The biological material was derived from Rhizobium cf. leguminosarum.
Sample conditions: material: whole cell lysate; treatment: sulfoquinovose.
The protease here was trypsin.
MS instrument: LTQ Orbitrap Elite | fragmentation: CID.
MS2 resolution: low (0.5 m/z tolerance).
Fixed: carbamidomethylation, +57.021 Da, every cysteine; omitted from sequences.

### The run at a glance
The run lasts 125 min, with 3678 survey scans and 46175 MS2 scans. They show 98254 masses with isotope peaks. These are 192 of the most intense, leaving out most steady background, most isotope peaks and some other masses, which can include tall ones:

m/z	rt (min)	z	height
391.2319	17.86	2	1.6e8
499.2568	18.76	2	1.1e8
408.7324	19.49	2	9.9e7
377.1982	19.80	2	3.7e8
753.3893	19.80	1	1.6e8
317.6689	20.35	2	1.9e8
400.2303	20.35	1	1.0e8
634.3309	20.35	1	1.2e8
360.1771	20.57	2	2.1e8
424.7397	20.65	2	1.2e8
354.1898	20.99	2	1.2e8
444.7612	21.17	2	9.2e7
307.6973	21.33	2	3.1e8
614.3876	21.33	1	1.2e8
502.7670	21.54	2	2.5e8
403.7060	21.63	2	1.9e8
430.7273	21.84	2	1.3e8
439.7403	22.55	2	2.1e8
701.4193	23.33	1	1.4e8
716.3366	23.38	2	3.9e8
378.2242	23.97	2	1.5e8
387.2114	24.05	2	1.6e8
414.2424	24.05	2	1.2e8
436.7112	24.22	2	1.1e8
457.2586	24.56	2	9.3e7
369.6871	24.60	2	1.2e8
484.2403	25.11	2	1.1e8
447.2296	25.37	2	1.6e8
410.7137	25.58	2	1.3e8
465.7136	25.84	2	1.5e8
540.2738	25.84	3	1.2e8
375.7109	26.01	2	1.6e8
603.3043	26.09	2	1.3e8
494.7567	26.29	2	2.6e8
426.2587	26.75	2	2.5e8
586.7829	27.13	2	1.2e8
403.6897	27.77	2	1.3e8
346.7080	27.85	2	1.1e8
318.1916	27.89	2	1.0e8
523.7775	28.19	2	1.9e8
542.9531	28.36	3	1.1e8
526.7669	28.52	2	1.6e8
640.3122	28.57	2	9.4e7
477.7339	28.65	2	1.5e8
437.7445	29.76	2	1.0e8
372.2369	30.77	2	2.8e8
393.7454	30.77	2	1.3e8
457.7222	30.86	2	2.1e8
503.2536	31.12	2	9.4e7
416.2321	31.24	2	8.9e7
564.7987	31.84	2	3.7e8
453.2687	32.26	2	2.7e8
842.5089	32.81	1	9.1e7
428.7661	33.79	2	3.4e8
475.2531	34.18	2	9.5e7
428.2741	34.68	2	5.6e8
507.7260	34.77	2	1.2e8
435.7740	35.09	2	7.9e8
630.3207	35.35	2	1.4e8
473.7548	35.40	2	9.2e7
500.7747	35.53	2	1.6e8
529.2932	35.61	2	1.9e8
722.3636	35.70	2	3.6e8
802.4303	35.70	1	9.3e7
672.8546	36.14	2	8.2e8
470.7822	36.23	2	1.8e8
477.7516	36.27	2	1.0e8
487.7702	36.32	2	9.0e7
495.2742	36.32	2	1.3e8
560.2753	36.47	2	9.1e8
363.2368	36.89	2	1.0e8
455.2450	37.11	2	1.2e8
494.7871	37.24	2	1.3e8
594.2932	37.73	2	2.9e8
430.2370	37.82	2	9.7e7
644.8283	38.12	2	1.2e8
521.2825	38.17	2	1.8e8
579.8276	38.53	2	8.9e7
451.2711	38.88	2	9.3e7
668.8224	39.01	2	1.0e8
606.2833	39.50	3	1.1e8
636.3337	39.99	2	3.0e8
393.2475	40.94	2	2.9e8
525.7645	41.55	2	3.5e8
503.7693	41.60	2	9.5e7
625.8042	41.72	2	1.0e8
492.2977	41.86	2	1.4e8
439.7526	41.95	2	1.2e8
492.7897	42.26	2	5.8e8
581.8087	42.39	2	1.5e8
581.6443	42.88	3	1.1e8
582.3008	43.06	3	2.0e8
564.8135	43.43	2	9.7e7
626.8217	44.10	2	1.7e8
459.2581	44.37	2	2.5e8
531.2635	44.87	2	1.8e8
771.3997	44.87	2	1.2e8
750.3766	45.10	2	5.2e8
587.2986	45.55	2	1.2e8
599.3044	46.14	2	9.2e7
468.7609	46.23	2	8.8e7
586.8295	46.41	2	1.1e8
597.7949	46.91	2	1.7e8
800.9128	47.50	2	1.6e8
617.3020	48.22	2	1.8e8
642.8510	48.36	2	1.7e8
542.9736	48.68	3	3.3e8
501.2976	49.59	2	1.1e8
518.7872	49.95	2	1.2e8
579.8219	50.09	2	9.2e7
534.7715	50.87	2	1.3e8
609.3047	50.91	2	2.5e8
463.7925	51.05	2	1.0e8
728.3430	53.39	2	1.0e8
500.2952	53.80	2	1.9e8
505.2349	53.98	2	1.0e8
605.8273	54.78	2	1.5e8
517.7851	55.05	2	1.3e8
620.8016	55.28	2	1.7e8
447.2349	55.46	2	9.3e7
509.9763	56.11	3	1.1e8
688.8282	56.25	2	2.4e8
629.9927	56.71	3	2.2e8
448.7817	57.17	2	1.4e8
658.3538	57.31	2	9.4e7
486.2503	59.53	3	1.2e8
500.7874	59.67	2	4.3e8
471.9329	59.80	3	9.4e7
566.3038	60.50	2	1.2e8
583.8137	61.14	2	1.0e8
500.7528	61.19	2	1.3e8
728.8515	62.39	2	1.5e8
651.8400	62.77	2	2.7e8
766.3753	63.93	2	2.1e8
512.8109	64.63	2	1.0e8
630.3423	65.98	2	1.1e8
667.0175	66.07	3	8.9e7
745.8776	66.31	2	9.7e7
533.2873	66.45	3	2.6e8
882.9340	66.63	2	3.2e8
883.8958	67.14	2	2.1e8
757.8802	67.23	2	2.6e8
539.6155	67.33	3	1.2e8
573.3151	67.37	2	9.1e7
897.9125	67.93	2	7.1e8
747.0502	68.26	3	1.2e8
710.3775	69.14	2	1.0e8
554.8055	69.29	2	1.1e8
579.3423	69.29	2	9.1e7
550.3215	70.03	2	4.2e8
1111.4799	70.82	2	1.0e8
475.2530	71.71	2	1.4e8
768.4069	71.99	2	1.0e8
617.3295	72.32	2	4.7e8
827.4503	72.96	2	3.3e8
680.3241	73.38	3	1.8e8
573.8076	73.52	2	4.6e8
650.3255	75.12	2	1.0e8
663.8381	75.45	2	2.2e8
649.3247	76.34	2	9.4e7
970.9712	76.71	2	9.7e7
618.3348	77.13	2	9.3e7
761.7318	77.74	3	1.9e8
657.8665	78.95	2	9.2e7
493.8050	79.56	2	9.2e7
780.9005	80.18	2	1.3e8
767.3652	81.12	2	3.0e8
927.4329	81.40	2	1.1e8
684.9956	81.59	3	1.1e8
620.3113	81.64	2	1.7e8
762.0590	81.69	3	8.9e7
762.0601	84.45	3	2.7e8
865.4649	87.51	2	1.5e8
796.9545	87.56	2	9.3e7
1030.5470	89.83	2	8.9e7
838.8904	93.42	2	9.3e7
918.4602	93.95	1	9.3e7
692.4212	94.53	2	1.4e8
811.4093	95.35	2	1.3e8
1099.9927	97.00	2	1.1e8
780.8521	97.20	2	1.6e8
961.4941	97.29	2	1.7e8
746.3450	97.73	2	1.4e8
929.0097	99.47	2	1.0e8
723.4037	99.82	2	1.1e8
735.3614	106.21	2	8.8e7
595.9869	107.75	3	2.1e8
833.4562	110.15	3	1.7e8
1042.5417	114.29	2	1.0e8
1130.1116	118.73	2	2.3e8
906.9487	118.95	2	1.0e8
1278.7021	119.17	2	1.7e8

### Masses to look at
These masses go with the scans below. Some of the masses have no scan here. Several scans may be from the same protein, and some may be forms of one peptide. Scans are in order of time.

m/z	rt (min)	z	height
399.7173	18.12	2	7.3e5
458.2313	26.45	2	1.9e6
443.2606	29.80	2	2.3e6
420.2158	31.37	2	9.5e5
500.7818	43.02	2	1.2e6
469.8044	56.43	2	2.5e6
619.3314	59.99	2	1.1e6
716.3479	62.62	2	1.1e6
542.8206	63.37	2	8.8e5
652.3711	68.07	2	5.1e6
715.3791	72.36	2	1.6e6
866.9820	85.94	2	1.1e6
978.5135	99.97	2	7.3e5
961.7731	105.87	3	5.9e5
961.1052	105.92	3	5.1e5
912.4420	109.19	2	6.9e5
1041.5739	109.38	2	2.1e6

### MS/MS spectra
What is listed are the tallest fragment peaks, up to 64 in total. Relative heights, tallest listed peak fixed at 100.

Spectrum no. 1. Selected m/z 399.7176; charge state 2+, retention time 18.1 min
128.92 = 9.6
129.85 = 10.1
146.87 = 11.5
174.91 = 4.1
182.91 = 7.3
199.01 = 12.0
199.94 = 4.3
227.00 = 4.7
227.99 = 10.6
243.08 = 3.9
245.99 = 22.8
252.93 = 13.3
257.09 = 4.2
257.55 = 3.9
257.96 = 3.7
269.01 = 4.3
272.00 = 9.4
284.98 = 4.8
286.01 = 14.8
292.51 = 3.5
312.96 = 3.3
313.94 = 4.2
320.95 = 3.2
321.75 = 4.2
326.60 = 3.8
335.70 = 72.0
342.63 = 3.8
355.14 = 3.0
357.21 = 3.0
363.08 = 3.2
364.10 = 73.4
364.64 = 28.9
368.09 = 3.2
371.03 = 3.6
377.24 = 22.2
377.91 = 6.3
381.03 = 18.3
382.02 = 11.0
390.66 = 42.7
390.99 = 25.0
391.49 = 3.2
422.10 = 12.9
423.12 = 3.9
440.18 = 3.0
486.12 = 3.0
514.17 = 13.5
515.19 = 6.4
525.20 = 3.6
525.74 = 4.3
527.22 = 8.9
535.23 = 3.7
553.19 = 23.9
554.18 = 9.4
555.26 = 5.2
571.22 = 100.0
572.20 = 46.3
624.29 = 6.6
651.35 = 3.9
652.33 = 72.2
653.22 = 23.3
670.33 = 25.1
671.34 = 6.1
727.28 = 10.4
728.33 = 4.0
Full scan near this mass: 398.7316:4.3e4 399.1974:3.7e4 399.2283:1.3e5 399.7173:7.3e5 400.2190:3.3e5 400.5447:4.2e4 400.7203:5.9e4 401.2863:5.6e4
Candidate: AGVGHMVK
Match confidence: near certain, 99%
Source protein: Probable nicotinate-nucleotide pyrophosphorylase [carboxylating] (HFO42_09185, A0AAJ1A6P8, Rhizobium leguminosarum)
Labelled peaks: 128.92 b2; 146.87 y1; 227.99 b3; 245.99 y2; 257.09 a4; 257.55 y4++; 284.98 b4; 286.01 y5++; 335.70 y6++; 364.10 y7++; 377.24 y3; 390.66 precursor-H2O++; 422.10 b5; 423.12 b5 13C; 514.17 y4; 525.20 a6; 535.23 b6-H2O; 553.19 b6; 571.22 y5; 572.20 y5 13C; 652.33 b7; 670.33 y6; 671.34 y6 13C; 727.28 y7; 728.33 y7 13C

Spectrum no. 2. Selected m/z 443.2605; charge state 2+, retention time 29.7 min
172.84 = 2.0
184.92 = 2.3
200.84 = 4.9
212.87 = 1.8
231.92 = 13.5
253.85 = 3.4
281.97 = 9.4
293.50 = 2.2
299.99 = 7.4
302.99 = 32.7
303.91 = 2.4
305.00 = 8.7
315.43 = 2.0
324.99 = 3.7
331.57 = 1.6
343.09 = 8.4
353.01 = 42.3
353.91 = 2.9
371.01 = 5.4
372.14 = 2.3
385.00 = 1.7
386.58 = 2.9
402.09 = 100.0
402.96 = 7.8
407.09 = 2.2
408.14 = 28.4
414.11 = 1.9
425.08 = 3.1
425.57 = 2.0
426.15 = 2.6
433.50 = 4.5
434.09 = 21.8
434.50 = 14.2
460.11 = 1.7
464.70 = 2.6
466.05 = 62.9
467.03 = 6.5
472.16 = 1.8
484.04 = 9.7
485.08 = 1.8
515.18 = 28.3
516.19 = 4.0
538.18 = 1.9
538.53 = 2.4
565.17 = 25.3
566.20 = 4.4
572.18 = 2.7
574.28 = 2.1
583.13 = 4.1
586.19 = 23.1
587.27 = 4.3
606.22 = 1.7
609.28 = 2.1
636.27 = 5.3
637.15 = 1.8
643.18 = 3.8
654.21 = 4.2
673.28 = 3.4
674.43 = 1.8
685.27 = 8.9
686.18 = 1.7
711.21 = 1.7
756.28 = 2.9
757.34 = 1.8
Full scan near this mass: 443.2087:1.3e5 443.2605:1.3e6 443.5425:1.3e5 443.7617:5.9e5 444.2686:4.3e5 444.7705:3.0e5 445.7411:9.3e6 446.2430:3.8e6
Candidate: EAVAIVAGR
Match confidence: toss-up, 50%
Also possible: EAVALVAGR (toss-up, 50%)
The I/L forms fit the peaks equally well.
Source protein: Probable nicotinate-nucleotide pyrophosphorylase [carboxylating] (HFO42_09185, A0AAJ1A6P8, Rhizobium leguminosarum)
Labelled peaks (first sequence): 200.84 b2; 231.92 y2; 281.97 b3-H2O; 293.50 y6++; 299.99 b3; 302.99 y3; 343.09 y7++; 353.01 b4-H2O; 353.91 b4-H2O 13C; 371.01 b4; 402.09 y4; 402.96 y4 13C; 434.09 precursor-H2O++; 466.05 b5-H2O; 467.03 b5-H2O 13C; 484.04 b5; 485.08 b5 13C; 515.18 y5; 516.19 y5 13C; 565.17 b6-H2O; 566.20 b6-H2O 13C; 583.13 b6; 586.19 y6; 587.27 y6 13C; 636.27 b7-H2O; 637.15 b7-H2O 13C; 654.21 b7; 685.27 y7; 686.18 y7 13C; 711.21 b8; 756.28 y8; 757.34 y8 13C

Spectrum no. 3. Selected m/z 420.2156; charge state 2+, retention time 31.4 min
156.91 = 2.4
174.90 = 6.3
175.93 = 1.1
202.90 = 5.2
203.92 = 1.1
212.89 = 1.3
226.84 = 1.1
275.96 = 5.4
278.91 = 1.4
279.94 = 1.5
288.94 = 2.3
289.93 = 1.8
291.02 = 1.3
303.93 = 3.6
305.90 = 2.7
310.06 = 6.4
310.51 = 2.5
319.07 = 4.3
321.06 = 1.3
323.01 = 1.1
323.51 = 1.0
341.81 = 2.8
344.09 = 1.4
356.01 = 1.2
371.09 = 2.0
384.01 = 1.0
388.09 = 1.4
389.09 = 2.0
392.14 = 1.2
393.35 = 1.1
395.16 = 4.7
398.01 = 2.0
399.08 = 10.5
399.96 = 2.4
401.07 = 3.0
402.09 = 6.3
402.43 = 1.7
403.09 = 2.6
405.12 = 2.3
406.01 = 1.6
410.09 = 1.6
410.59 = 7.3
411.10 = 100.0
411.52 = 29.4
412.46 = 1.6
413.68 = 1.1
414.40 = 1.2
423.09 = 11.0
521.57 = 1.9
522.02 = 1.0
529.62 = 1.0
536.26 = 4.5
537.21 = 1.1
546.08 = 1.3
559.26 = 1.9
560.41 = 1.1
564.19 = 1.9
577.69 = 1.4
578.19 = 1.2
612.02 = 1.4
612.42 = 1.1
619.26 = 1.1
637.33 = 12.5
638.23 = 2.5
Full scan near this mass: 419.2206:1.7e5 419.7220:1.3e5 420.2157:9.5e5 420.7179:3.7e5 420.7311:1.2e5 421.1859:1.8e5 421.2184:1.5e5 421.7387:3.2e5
Candidate: SDTLFTR
Match confidence: very likely, 95%
Source protein: N-acyl amino acid synthase FeeM catalytic core domain-containing protein (B5P46_12790, A0A4Q1U529, Rhizobium leguminosarum)
Labelled peaks: 156.91 y1-H2O; 202.90 b2; 303.93 b3; 319.07 y5++; 399.08 b4-H2O; 399.96 b4-H2O 13C; 405.12 y3-H2O; 411.10 precursor-H2O++; 423.09 y3; 637.33 y5; 638.23 y5 13C

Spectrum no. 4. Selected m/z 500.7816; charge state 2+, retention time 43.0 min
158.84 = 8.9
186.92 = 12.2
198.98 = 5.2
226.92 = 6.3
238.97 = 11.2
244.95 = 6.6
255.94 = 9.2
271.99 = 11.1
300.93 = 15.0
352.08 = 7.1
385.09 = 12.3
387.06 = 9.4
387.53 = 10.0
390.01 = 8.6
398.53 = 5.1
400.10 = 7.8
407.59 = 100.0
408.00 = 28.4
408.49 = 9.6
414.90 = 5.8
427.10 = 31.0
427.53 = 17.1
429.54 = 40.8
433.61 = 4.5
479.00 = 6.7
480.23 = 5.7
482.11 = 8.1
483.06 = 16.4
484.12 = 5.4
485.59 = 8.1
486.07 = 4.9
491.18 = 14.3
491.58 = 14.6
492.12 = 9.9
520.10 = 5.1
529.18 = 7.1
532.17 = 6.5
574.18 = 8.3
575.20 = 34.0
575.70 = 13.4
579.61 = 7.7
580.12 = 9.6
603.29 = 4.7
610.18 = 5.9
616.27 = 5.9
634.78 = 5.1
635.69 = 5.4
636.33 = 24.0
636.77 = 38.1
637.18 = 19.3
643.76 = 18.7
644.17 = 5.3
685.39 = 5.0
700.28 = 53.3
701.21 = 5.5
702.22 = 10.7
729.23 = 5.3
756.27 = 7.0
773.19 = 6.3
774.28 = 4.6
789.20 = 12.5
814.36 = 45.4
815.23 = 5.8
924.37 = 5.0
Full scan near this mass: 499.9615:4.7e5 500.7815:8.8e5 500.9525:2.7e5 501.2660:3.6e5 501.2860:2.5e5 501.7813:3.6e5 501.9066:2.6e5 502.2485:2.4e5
Candidate: SVNPAFIPR
Match confidence: near certain, 99%
Source protein: Protein nucleotidyltransferase YdiU (ydiU, A0A7Y2R393, Rhizobium laguerreae)
Labelled peaks: 158.84 a2; 186.92 b2; 271.99 y2; 300.93 b3; 385.09 y3; 407.59 y7++; 491.58 precursor-H2O++; 532.17 y4; 603.29 y5; 616.27 b6; 700.28 y6; 729.23 b7; 814.36 y7; 815.23 y7 13C

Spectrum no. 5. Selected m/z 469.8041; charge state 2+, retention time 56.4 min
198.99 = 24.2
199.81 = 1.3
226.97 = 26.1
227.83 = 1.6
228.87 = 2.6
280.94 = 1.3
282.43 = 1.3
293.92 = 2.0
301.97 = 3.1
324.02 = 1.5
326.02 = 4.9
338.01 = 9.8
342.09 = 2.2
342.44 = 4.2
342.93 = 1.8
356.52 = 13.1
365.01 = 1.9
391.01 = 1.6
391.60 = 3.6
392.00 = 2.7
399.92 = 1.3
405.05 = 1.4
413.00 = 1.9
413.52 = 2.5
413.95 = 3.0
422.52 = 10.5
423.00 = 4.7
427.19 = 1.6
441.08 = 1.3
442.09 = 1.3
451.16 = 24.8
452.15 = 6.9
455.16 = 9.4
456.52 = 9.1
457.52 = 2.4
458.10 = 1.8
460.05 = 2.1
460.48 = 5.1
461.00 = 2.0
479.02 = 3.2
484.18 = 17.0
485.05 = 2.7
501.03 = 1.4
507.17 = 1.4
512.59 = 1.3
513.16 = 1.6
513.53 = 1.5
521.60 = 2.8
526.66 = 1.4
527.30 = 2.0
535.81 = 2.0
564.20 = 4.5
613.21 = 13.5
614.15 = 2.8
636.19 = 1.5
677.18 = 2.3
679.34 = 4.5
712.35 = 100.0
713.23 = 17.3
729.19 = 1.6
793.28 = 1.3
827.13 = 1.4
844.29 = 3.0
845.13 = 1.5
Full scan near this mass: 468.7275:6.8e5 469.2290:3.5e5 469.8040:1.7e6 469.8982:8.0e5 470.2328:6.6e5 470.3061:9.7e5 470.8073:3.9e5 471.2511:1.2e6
Candidate: LIVEPLVR
Match confidence: toss-up, 40%
Source protein: Probable nicotinate-nucleotide pyrophosphorylase [carboxylating] (HFO42_09185, A0AAJ1A6P8, Rhizobium leguminosarum), if the peptide is right
Labelled peaks: 198.99 a2; 226.97 b2; 326.02 b3; 356.52 y6++; 455.16 b4; 484.18 y4; 485.05 y4 13C; 613.21 y5; 614.15 y5 13C; 712.35 y6; 713.23 y6 13C

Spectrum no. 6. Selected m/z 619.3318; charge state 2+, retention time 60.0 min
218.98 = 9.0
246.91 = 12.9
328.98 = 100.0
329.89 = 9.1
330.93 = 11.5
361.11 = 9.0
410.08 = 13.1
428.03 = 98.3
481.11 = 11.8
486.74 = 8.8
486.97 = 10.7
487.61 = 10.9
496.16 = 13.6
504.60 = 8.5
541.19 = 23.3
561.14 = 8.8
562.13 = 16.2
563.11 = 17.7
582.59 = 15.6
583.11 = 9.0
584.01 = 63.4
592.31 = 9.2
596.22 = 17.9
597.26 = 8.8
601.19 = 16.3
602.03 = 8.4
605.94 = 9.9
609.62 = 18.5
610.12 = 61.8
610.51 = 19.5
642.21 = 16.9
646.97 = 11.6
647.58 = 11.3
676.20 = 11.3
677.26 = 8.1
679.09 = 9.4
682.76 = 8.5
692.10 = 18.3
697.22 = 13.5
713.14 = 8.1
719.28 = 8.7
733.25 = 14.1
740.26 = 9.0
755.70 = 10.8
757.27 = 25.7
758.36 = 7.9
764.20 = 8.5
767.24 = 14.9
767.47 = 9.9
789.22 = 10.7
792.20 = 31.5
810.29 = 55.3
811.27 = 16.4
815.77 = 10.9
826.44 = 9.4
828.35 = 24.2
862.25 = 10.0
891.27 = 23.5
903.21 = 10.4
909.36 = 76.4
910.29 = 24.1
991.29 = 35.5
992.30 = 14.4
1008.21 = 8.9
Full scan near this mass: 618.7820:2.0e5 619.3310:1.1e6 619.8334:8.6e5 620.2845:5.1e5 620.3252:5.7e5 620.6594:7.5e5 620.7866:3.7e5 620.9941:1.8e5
Candidate: VFYADTIVPGR
Match confidence: near certain, 99%
Source protein: N-acyl amino acid synthase FeeM catalytic core domain-containing protein (B5P46_12790, A0A4Q1U529, Rhizobium leguminosarum)
Labelled peaks: 218.98 a2; 246.91 b2; 328.98 y3; 410.08 b3; 428.03 y4; 481.11 b4; 496.16 y9++; 541.19 y5; 596.22 b5; 597.26 b5 13C; 610.12 precursor-H2O++; 642.21 y6; 679.09 b6-H2O; 697.22 b6; 740.26 y7-NH3; 757.27 y7; 758.36 y7 13C; 792.20 b7-H2O; 810.29 b7; 828.35 y8; 891.27 b8-H2O; 909.36 b8; 910.29 b8 13C; 991.29 y9; 992.30 y9 13C

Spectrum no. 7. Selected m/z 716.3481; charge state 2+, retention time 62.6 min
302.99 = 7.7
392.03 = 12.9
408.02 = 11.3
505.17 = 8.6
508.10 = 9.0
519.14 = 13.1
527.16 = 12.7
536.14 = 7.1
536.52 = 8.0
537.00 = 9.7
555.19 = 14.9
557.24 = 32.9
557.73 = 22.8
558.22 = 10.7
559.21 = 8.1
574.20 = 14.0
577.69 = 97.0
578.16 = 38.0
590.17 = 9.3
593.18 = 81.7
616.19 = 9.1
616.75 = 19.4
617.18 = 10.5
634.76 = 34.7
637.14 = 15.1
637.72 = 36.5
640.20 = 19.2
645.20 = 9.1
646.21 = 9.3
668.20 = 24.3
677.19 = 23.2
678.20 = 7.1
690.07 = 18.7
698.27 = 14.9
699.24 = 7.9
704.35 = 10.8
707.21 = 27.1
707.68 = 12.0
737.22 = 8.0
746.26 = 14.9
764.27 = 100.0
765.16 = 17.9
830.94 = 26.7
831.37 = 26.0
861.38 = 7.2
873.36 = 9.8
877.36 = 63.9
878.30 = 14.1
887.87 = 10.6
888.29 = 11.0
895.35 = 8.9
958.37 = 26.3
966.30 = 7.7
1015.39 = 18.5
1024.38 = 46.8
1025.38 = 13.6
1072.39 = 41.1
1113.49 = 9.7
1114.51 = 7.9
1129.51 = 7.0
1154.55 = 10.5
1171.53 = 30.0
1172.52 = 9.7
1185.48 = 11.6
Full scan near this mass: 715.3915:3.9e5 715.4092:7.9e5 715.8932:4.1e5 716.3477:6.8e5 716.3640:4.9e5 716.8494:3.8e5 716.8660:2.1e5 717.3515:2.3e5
Candidate: YPFFISSASEQR
Match confidence: near certain, 99%
Source protein: N-acyl amino acid synthase FeeM catalytic core domain-containing protein (B5P46_12790, A0A4Q1U529, Rhizobium leguminosarum)
Labelled peaks: 302.99 y2; 408.02 b3; 519.14 y4; 527.16 a4; 555.19 b4; 590.17 y5; 634.76 y11++; 640.20 a5; 668.20 b5; 677.19 y6; 678.20 y6 13C; 707.21 precursor-H2O++; 737.22 b6-H2O; 746.26 y7-H2O; 764.27 y7; 765.16 y7 13C; 877.36 y8; 878.30 y8 13C; 895.35 b8-H2O; 1024.38 y9; 1025.38 y9 13C; 1129.51 b10; 1171.53 y10; 1172.52 y10 13C

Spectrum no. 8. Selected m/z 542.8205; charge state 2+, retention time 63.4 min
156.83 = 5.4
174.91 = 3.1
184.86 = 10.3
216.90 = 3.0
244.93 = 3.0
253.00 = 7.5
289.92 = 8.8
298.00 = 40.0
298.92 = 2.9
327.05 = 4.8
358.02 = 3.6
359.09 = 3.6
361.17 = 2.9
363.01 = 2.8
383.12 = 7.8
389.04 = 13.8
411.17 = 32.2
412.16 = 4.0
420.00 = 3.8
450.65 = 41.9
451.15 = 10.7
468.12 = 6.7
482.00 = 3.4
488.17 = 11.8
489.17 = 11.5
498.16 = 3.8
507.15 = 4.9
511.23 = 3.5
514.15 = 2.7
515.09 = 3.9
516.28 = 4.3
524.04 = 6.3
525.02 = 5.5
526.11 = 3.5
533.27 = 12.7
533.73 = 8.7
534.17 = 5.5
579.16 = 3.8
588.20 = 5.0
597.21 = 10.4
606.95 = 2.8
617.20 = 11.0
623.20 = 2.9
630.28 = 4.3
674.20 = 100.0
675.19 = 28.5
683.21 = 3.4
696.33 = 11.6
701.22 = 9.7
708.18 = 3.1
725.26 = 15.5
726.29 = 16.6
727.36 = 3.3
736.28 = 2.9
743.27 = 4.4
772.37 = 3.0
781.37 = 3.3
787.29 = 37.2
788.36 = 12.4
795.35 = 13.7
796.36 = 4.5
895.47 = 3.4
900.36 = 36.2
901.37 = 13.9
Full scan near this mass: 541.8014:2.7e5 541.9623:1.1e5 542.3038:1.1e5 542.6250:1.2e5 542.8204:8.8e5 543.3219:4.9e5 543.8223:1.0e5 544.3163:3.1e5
Candidate: AILLGEVVDR
Match confidence: near certain, 99%
Source protein: Protein nucleotidyltransferase YdiU (ydiU, A0A7Y2R393, Rhizobium laguerreae)
Labelled peaks: 174.91 y1; 184.86 b2; 289.92 y2; 298.00 b3; 383.12 a4; 389.04 y3; 411.17 b4; 412.16 b4 13C; 450.65 y8++; 468.12 b5; 488.17 y4; 507.15 y9++; 533.73 precursor-H2O++; 579.16 b6-H2O; 597.21 b6; 617.20 y5; 674.20 y6; 675.19 y6 13C; 696.33 b7; 787.29 y7; 788.36 y7 13C; 795.35 b8; 796.36 b8 13C; 900.36 y8; 901.37 y8 13C

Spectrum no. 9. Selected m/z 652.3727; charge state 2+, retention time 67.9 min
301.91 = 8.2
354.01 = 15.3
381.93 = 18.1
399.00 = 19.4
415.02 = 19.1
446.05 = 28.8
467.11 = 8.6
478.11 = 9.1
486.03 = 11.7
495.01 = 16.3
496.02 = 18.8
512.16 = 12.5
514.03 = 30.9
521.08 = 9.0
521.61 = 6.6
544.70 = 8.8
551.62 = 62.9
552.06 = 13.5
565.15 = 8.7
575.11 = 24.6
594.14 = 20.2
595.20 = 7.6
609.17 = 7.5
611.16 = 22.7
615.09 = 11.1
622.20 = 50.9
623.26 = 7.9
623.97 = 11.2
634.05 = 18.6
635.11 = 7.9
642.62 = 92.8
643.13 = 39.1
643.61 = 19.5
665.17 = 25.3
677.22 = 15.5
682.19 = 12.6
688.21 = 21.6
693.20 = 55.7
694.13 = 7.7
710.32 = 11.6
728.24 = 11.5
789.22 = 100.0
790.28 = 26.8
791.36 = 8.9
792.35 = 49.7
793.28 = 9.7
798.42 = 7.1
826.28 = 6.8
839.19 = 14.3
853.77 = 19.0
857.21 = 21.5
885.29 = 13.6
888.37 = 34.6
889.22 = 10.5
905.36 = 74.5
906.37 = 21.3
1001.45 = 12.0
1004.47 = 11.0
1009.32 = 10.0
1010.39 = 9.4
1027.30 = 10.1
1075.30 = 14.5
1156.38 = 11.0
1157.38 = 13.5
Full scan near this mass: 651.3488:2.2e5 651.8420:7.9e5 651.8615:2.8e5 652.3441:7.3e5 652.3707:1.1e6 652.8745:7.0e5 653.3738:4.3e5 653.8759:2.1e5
Candidate: AGGNVLVAGSAIFK
Match confidence: near certain, 99%
Source protein: Ribulose-phosphate 3-epimerase (rpe, A0A154IBP6, Rhizobium leguminosarum)
Labelled peaks: 381.93 b5-NH3; 399.00 b5; 478.11 y4; 495.01 b6-NH3; 512.16 b6; 565.15 y5; 594.14 b7-NH3; 595.20 b7-NH3 13C; 611.16 b7; 622.20 y6; 623.26 y6 13C; 643.13 precursor-H2O++; 665.17 b8-NH3; 682.19 b8; 693.20 y7; 694.13 y7 13C; 792.35 y8; 793.28 y8 13C; 798.42 a10; 826.28 b10; 888.37 y9-NH3; 889.22 y9-NH3 13C; 905.36 y9; 906.37 y9 13C; 1004.47 y10; 1157.38 b13

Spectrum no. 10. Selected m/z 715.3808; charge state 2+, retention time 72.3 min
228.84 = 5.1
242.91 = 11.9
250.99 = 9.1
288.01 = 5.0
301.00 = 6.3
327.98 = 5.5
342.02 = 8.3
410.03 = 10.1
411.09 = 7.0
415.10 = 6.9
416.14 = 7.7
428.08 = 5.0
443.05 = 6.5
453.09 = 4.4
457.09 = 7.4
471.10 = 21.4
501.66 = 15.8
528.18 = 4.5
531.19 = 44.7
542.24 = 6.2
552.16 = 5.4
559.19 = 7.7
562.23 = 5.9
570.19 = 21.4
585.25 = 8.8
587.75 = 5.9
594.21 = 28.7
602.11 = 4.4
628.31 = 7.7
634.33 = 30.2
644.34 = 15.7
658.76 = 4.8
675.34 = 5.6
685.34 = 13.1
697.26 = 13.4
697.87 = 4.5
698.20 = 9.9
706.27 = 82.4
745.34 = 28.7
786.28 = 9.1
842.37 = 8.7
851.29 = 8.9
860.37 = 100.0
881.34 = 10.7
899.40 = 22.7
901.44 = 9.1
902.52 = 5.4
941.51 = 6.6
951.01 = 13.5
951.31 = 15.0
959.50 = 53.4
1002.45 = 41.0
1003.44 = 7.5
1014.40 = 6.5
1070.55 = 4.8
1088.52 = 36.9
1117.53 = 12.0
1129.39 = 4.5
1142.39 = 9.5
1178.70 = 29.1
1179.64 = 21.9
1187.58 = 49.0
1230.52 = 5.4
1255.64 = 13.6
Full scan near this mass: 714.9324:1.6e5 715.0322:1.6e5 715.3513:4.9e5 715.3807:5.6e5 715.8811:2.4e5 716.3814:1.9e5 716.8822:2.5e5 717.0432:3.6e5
Candidate: IEVEVDTLDQLR
Match confidence: near certain, 99%
Source protein: Probable nicotinate-nucleotide pyrophosphorylase [carboxylating] (HFO42_09185, A0AAJ1A6P8, Rhizobium leguminosarum)
Labelled peaks: 242.91 b2; 288.01 y2; 342.02 b3; 416.14 y3; 453.09 b4-H2O; 471.10 b4; 531.19 y4; 542.24 a5; 552.16 b5-H2O; 570.19 b5; 585.25 y10-H2O++; 594.21 y10++; 644.34 y5; 658.76 y11++; 685.34 b6; 706.27 precursor-H2O++; 745.34 y6; 786.28 b7; 842.37 y7-H2O; 860.37 y7; 881.34 b8-H2O; 899.40 b8; 941.51 y8-H2O; 959.50 y8; 1014.40 b9; 1070.55 y9-H2O; 1088.52 y9; 1142.39 b10; 1187.58 y10; 1255.64 b11

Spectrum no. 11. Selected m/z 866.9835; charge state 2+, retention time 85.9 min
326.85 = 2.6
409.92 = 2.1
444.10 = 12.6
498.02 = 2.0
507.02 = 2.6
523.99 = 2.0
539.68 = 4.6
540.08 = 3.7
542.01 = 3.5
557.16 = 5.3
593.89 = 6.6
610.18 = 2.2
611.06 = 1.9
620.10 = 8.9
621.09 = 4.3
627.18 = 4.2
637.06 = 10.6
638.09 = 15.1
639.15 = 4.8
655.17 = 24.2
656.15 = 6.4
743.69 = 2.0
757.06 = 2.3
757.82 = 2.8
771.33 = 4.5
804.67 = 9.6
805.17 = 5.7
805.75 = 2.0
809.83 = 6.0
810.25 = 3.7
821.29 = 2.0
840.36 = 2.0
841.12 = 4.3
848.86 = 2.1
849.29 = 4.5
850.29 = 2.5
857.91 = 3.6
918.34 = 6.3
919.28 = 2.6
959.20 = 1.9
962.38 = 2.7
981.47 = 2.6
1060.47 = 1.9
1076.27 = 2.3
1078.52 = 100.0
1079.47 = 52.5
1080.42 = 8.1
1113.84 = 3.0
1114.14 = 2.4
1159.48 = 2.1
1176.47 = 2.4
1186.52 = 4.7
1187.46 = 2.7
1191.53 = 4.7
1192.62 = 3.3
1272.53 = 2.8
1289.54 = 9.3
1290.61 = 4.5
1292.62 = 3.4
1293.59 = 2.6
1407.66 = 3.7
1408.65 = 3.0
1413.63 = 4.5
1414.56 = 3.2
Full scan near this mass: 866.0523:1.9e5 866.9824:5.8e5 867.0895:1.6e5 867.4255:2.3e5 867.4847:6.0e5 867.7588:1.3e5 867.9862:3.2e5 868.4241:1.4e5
Candidate: NPNDTLPPLTIIPTAR
Match confidence: near certain, 99%
Source protein: N-acyl amino acid synthase FeeM catalytic core domain-containing protein (B5P46_12790, A0A4Q1U529, Rhizobium leguminosarum)
Labelled peaks: 444.10 y4; 523.99 b5-H2O; 539.68 y10++; 542.01 b5; 557.16 y5; 627.18 a6; 637.06 b6-H2O; 638.09 b6-NH3; 639.15 b6-NH3 13C; 655.17 b6; 656.15 b6 13C; 771.33 y7; 809.83 y15++; 821.29 a8; 849.29 b8; 850.29 b8 13C; 857.91 precursor-H2O++; 962.38 b9; 981.47 y9; 1060.47 y10-H2O; 1078.52 y10; 1079.47 y10 13C; 1159.48 b11-NH3; 1176.47 b11; 1191.53 y11; 1192.62 y11 13C; 1272.53 b12-NH3; 1289.54 b12; 1290.61 b12 13C; 1292.62 y12; 1293.59 y12 13C; 1407.66 y13; 1408.65 y13 13C

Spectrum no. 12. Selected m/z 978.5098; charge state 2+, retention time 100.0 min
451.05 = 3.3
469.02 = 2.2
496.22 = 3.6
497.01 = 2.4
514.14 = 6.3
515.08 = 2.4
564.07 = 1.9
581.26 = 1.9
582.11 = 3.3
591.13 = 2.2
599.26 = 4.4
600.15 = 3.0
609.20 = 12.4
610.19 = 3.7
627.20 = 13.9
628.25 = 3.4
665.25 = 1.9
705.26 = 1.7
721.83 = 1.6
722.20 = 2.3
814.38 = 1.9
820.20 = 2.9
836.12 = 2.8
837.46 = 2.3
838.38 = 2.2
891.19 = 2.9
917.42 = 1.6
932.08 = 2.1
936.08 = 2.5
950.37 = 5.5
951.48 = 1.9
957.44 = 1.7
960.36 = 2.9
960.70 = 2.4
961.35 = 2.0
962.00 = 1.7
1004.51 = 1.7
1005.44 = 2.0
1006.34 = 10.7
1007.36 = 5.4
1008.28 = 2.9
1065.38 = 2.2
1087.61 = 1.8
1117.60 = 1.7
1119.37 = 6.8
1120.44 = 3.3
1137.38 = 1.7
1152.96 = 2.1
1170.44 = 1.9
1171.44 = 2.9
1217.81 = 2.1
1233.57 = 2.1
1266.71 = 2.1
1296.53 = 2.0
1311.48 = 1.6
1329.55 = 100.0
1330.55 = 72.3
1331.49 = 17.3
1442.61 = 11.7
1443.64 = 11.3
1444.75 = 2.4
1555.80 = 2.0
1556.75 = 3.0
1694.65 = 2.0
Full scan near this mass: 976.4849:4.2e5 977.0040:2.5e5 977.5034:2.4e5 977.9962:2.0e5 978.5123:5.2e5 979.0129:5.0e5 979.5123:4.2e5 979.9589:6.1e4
Candidate: LGETLLPLIDADADSAVDK
Match confidence: near certain, 99%
Source protein: Protein nucleotidyltransferase YdiU (ydiU, A0A7Y2R393, Rhizobium laguerreae)
Labelled peaks: 496.22 b5-H2O; 514.14 b5; 515.08 b5 13C; 599.26 a6; 609.20 b6-H2O; 627.20 b6; 628.25 b6 13C; 705.26 y7; 820.20 y8; 837.46 b8; 891.19 y9; 950.37 b9; 951.48 b9 13C; 1006.34 y10; 1007.36 y10 13C; 1065.38 b10; 1119.37 y11; 1120.44 y11 13C; 1233.57 b12-H2O; 1311.48 y13-H2O; 1329.55 y13; 1330.55 y13 13C; 1442.61 y14; 1443.64 y14 13C

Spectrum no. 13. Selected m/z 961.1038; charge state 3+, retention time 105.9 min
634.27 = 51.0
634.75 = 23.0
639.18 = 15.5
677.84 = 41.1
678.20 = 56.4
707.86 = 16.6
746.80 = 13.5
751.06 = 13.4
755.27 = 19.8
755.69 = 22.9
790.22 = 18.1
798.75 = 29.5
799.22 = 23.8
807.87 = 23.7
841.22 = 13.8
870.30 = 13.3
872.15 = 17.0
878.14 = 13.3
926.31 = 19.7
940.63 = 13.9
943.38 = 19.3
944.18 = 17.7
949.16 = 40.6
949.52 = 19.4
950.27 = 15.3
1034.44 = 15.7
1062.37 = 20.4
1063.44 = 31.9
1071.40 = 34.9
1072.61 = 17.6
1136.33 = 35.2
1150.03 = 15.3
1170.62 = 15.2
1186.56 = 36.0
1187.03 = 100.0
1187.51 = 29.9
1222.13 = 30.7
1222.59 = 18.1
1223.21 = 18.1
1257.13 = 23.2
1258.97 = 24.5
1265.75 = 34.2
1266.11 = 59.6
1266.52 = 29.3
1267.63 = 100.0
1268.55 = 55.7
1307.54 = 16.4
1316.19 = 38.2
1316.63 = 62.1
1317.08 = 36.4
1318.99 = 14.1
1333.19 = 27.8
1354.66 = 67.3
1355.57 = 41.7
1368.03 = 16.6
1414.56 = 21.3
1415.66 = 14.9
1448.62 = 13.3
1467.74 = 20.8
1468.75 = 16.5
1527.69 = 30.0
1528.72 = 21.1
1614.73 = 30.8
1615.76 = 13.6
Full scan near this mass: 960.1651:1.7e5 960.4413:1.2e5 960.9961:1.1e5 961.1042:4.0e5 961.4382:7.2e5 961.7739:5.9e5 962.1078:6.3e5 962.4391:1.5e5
Candidate: SYTSATFDCHLMISPVDDYLEAFAK
Match confidence: near certain, 99%
Source protein: Ribulose-phosphate 3-epimerase (rpe, A0A154IBP6, Rhizobium leguminosarum)
Labelled peaks: 634.27 y11++; 677.84 y12++; 707.86 b12++; 807.87 b14++; 1062.37 y18++; 1071.40 y9; 1136.33 y19++; 1150.03 b20-H2O++; 1170.62 y10; 1187.03 y20++; 1222.13 y21++; 1258.97 b22++; 1265.75 y22++; 1267.63 y11; 1268.55 y11 13C; 1316.19 y23++; 1354.66 y12; 1355.57 y12 13C; 1368.03 b24++; 1414.56 b12; 1415.66 b12 13C; 1467.74 y13; 1468.75 y13 13C; 1527.69 b13; 1528.72 b13 13C; 1614.73 b14; 1615.76 b14 13C

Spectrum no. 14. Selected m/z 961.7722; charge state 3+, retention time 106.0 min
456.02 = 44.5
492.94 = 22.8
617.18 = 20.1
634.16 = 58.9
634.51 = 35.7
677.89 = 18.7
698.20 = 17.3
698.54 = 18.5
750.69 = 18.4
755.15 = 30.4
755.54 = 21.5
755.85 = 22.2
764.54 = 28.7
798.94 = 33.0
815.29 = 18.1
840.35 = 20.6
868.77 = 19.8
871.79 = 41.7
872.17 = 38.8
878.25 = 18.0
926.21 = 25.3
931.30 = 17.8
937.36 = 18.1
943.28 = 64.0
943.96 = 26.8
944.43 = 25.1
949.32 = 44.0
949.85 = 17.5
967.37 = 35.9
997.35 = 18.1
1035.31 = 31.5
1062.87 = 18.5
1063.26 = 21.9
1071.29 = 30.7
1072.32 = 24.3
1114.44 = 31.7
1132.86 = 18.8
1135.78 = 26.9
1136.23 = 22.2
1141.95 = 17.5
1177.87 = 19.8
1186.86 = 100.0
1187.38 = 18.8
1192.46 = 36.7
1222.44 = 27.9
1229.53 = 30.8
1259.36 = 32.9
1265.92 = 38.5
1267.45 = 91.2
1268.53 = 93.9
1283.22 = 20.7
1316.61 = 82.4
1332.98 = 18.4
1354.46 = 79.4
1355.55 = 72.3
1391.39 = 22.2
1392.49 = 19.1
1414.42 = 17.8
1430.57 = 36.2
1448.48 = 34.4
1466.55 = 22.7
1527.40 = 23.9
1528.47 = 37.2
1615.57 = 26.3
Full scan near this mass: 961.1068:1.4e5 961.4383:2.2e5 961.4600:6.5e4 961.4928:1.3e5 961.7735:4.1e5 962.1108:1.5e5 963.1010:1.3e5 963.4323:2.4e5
Candidate: SYTSATFDCHLMISPVDDYLEAFAK as its M+2 isotope
Match confidence: near certain, 99%
Source protein: Ribulose-phosphate 3-epimerase (rpe, A0A154IBP6, Rhizobium leguminosarum)
Labelled peaks: 617.18 y16+++; 634.16 y11++; 677.89 y12++; 764.54 b13++; 798.94 b14-H2O++; 815.29 y21+++; 1062.87 y18++; 1071.29 y9; 1072.32 y9 13C; 1135.78 y19++; 1186.86 y20++; 1222.44 y21++; 1259.36 b22++; 1265.92 y22++; 1267.45 y11; 1283.22 b11; 1332.98 b23++; 1354.46 y12; 1355.55 y12 13C; 1414.42 b12; 1527.40 b13

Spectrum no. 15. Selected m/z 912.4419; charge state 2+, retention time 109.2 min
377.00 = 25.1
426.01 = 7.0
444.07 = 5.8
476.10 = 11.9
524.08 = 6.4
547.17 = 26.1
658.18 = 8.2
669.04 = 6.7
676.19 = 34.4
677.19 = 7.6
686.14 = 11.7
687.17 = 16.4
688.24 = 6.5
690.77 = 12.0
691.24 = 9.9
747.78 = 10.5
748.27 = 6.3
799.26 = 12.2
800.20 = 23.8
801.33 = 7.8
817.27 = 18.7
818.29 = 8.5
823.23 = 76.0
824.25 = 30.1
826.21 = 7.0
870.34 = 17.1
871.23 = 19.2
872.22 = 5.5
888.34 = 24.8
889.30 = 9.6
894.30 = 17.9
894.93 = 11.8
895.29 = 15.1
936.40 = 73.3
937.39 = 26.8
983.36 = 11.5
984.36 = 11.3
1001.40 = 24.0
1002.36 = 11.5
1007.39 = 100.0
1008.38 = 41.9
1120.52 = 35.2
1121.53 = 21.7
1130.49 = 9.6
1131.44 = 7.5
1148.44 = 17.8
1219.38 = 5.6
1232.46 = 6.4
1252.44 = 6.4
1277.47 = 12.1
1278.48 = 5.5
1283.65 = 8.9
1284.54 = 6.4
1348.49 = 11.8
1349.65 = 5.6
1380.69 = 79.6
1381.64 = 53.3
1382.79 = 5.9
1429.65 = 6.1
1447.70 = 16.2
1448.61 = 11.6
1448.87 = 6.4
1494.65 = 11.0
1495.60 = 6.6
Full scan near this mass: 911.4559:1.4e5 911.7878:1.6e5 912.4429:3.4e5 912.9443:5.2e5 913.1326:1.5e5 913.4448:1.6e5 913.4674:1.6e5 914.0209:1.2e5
Candidate: EAENPYLALFEAVSDR
Match confidence: near certain, 99%
Source protein: a variant or close relative of Protein nucleotidyltransferase YdiU (ydiU, A0A7Y2R393, Rhizobium laguerreae)
Labelled peaks: 377.00 y3; 426.01 b4-H2O; 444.07 b4; 476.10 y4; 524.08 b5-NH3; 547.17 y5; 658.18 y6-H2O; 676.19 y6; 677.19 y6 13C; 686.14 b6-H2O; 687.17 b6-NH3; 688.24 b6-NH3 13C; 690.77 y12++; 747.78 y13++; 799.26 b7-H2O; 800.20 b7-NH3; 801.33 b7-NH3 13C; 817.27 b7; 818.29 b7 13C; 823.23 y7; 824.25 y7 13C; 870.34 b8-H2O; 871.23 b8-NH3; 872.22 b8-NH3 13C; 888.34 b8; 889.30 b8 13C; 936.40 y8; 937.39 y8 13C; 983.36 b9-H2O; 1001.40 b9; 1002.36 b9 13C; 1007.39 y9; 1008.38 y9 13C; 1120.52 y10; 1121.53 y10 13C; 1130.49 b10-H2O; 1148.44 b10; 1277.47 b11; 1278.48 b11 13C; 1283.65 y11; 1284.54 y11 13C; 1348.49 b12; 1349.65 b12 13C; 1380.69 y12; 1381.64 y12 13C; 1429.65 b13-H2O; 1447.70 b13; 1448.61 b13 13C; 1494.65 y13; 1495.60 y13 13C

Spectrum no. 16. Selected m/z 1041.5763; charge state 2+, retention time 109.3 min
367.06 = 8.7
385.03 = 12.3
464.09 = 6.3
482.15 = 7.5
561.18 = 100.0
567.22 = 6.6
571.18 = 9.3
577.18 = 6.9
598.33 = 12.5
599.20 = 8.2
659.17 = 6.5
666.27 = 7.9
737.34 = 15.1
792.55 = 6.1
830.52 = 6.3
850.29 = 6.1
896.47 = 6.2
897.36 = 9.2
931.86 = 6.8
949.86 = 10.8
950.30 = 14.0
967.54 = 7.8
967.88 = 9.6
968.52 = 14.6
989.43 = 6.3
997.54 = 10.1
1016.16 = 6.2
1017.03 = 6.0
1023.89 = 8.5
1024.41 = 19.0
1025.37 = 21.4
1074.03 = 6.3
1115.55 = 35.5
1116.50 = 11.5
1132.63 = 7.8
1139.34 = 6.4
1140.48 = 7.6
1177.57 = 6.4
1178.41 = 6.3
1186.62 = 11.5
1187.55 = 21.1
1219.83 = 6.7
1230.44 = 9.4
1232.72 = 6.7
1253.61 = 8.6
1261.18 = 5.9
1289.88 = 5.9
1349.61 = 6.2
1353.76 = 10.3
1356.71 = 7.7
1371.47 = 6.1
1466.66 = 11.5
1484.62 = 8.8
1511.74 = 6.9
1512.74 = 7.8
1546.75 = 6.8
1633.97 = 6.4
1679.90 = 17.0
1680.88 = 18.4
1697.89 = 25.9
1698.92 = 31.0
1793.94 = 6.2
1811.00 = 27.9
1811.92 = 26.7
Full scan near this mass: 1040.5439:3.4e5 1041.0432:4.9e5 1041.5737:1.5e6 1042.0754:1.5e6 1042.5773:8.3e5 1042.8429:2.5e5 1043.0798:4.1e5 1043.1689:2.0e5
Candidate: AALLEDLGLAGDITSASVIPR
Match confidence: near certain, 99%
Source protein: Probable nicotinate-nucleotide pyrophosphorylase [carboxylating] (HFO42_09185, A0AAJ1A6P8, Rhizobium leguminosarum)
Labelled peaks: 385.03 y3; 571.18 y5; 830.52 y8; 896.47 b9; 967.54 b10; 1024.41 b11; 1115.55 y11; 1116.50 y11 13C; 1186.62 y12; 1353.76 b14; 1356.71 y14; 1511.74 b16; 1512.74 b16 13C; 1679.90 b18-H2O; 1680.88 b18-H2O 13C; 1697.89 b18; 1698.92 b18 13C; 1793.94 b19-NH3; 1811.00 b19; 1811.92 b19 13C

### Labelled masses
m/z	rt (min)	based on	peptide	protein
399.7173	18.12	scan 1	AGVGHMVK	Probable nicotinate-nucleotide pyrophosphorylase [carboxylating] (A0AAJ1A6P8)
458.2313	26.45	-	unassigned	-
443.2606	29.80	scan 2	EAVAIVAGR (I or L uncertain)	Probable nicotinate-nucleotide pyrophosphorylase [carboxylating] (A0AAJ1A6P8)
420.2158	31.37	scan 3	SDTLFTR	N-acyl amino acid synthase FeeM catalytic core domain-containing protein (A0A4Q1U529)
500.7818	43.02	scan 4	SVNPAFIPR	ydiU
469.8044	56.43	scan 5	LIVEPLVR (only a guess)	Probable nicotinate-nucleotide pyrophosphorylase [carboxylating] (A0AAJ1A6P8), if the peptide is right
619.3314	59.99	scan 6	VFYADTIVPGR	N-acyl amino acid synthase FeeM catalytic core domain-containing protein (A0A4Q1U529)
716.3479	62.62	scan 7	YPFFISSASEQR	N-acyl amino acid synthase FeeM catalytic core domain-containing protein (A0A4Q1U529)
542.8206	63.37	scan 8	AILLGEVVDR	ydiU
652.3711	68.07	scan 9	AGGNVLVAGSAIFK	rpe
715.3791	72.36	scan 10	IEVEVDTLDQLR	Probable nicotinate-nucleotide pyrophosphorylase [carboxylating] (A0AAJ1A6P8)
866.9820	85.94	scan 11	NPNDTLPPLTIIPTAR	N-acyl amino acid synthase FeeM catalytic core domain-containing protein (A0A4Q1U529)
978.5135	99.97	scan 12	LGETLLPLIDADADSAVDK	ydiU
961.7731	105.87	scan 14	SYTSATFDCHLMISPVDDYLEAFAK as its M+2 isotope	rpe
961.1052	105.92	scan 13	SYTSATFDCHLMISPVDDYLEAFAK	rpe
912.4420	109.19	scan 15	EAENPYLALFEAVSDR	a variant or close relative of ydiU
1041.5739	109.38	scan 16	AALLEDLGLAGDITSASVIPR	Probable nicotinate-nucleotide pyrophosphorylase [carboxylating] (A0AAJ1A6P8)

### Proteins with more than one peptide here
- Scans 1, 2, 10 and 16: 4 peptides of Probable nicotinate-nucleotide pyrophosphorylase [carboxylating] (HFO42_09185, A0AAJ1A6P8, Rhizobium leguminosarum). These scans cover residues 17-37, 189-208 and 230-238 of its 299 residues. Scan 5 may belong here too.
- Scans 3, 6, 7 and 11: 4 peptides of N-acyl amino acid synthase FeeM catalytic core domain-containing protein (B5P46_12790, A0A4Q1U529, Rhizobium leguminosarum). These scans cover residues 2-8, 168-178, 205-216 and 222-237 of its 250 residues.
- Scans 4, 8, 12 and 15: 4 peptides of Protein nucleotidyltransferase YdiU (ydiU, A0A7Y2R393, Rhizobium laguerreae) or of its close relatives.
- Scans 9, 13 and 14: 2 peptides of Ribulose-phosphate 3-epimerase (rpe, A0A154IBP6, Rhizobium leguminosarum). These scans cover residues 59-83 and 189-202 of its 225 residues.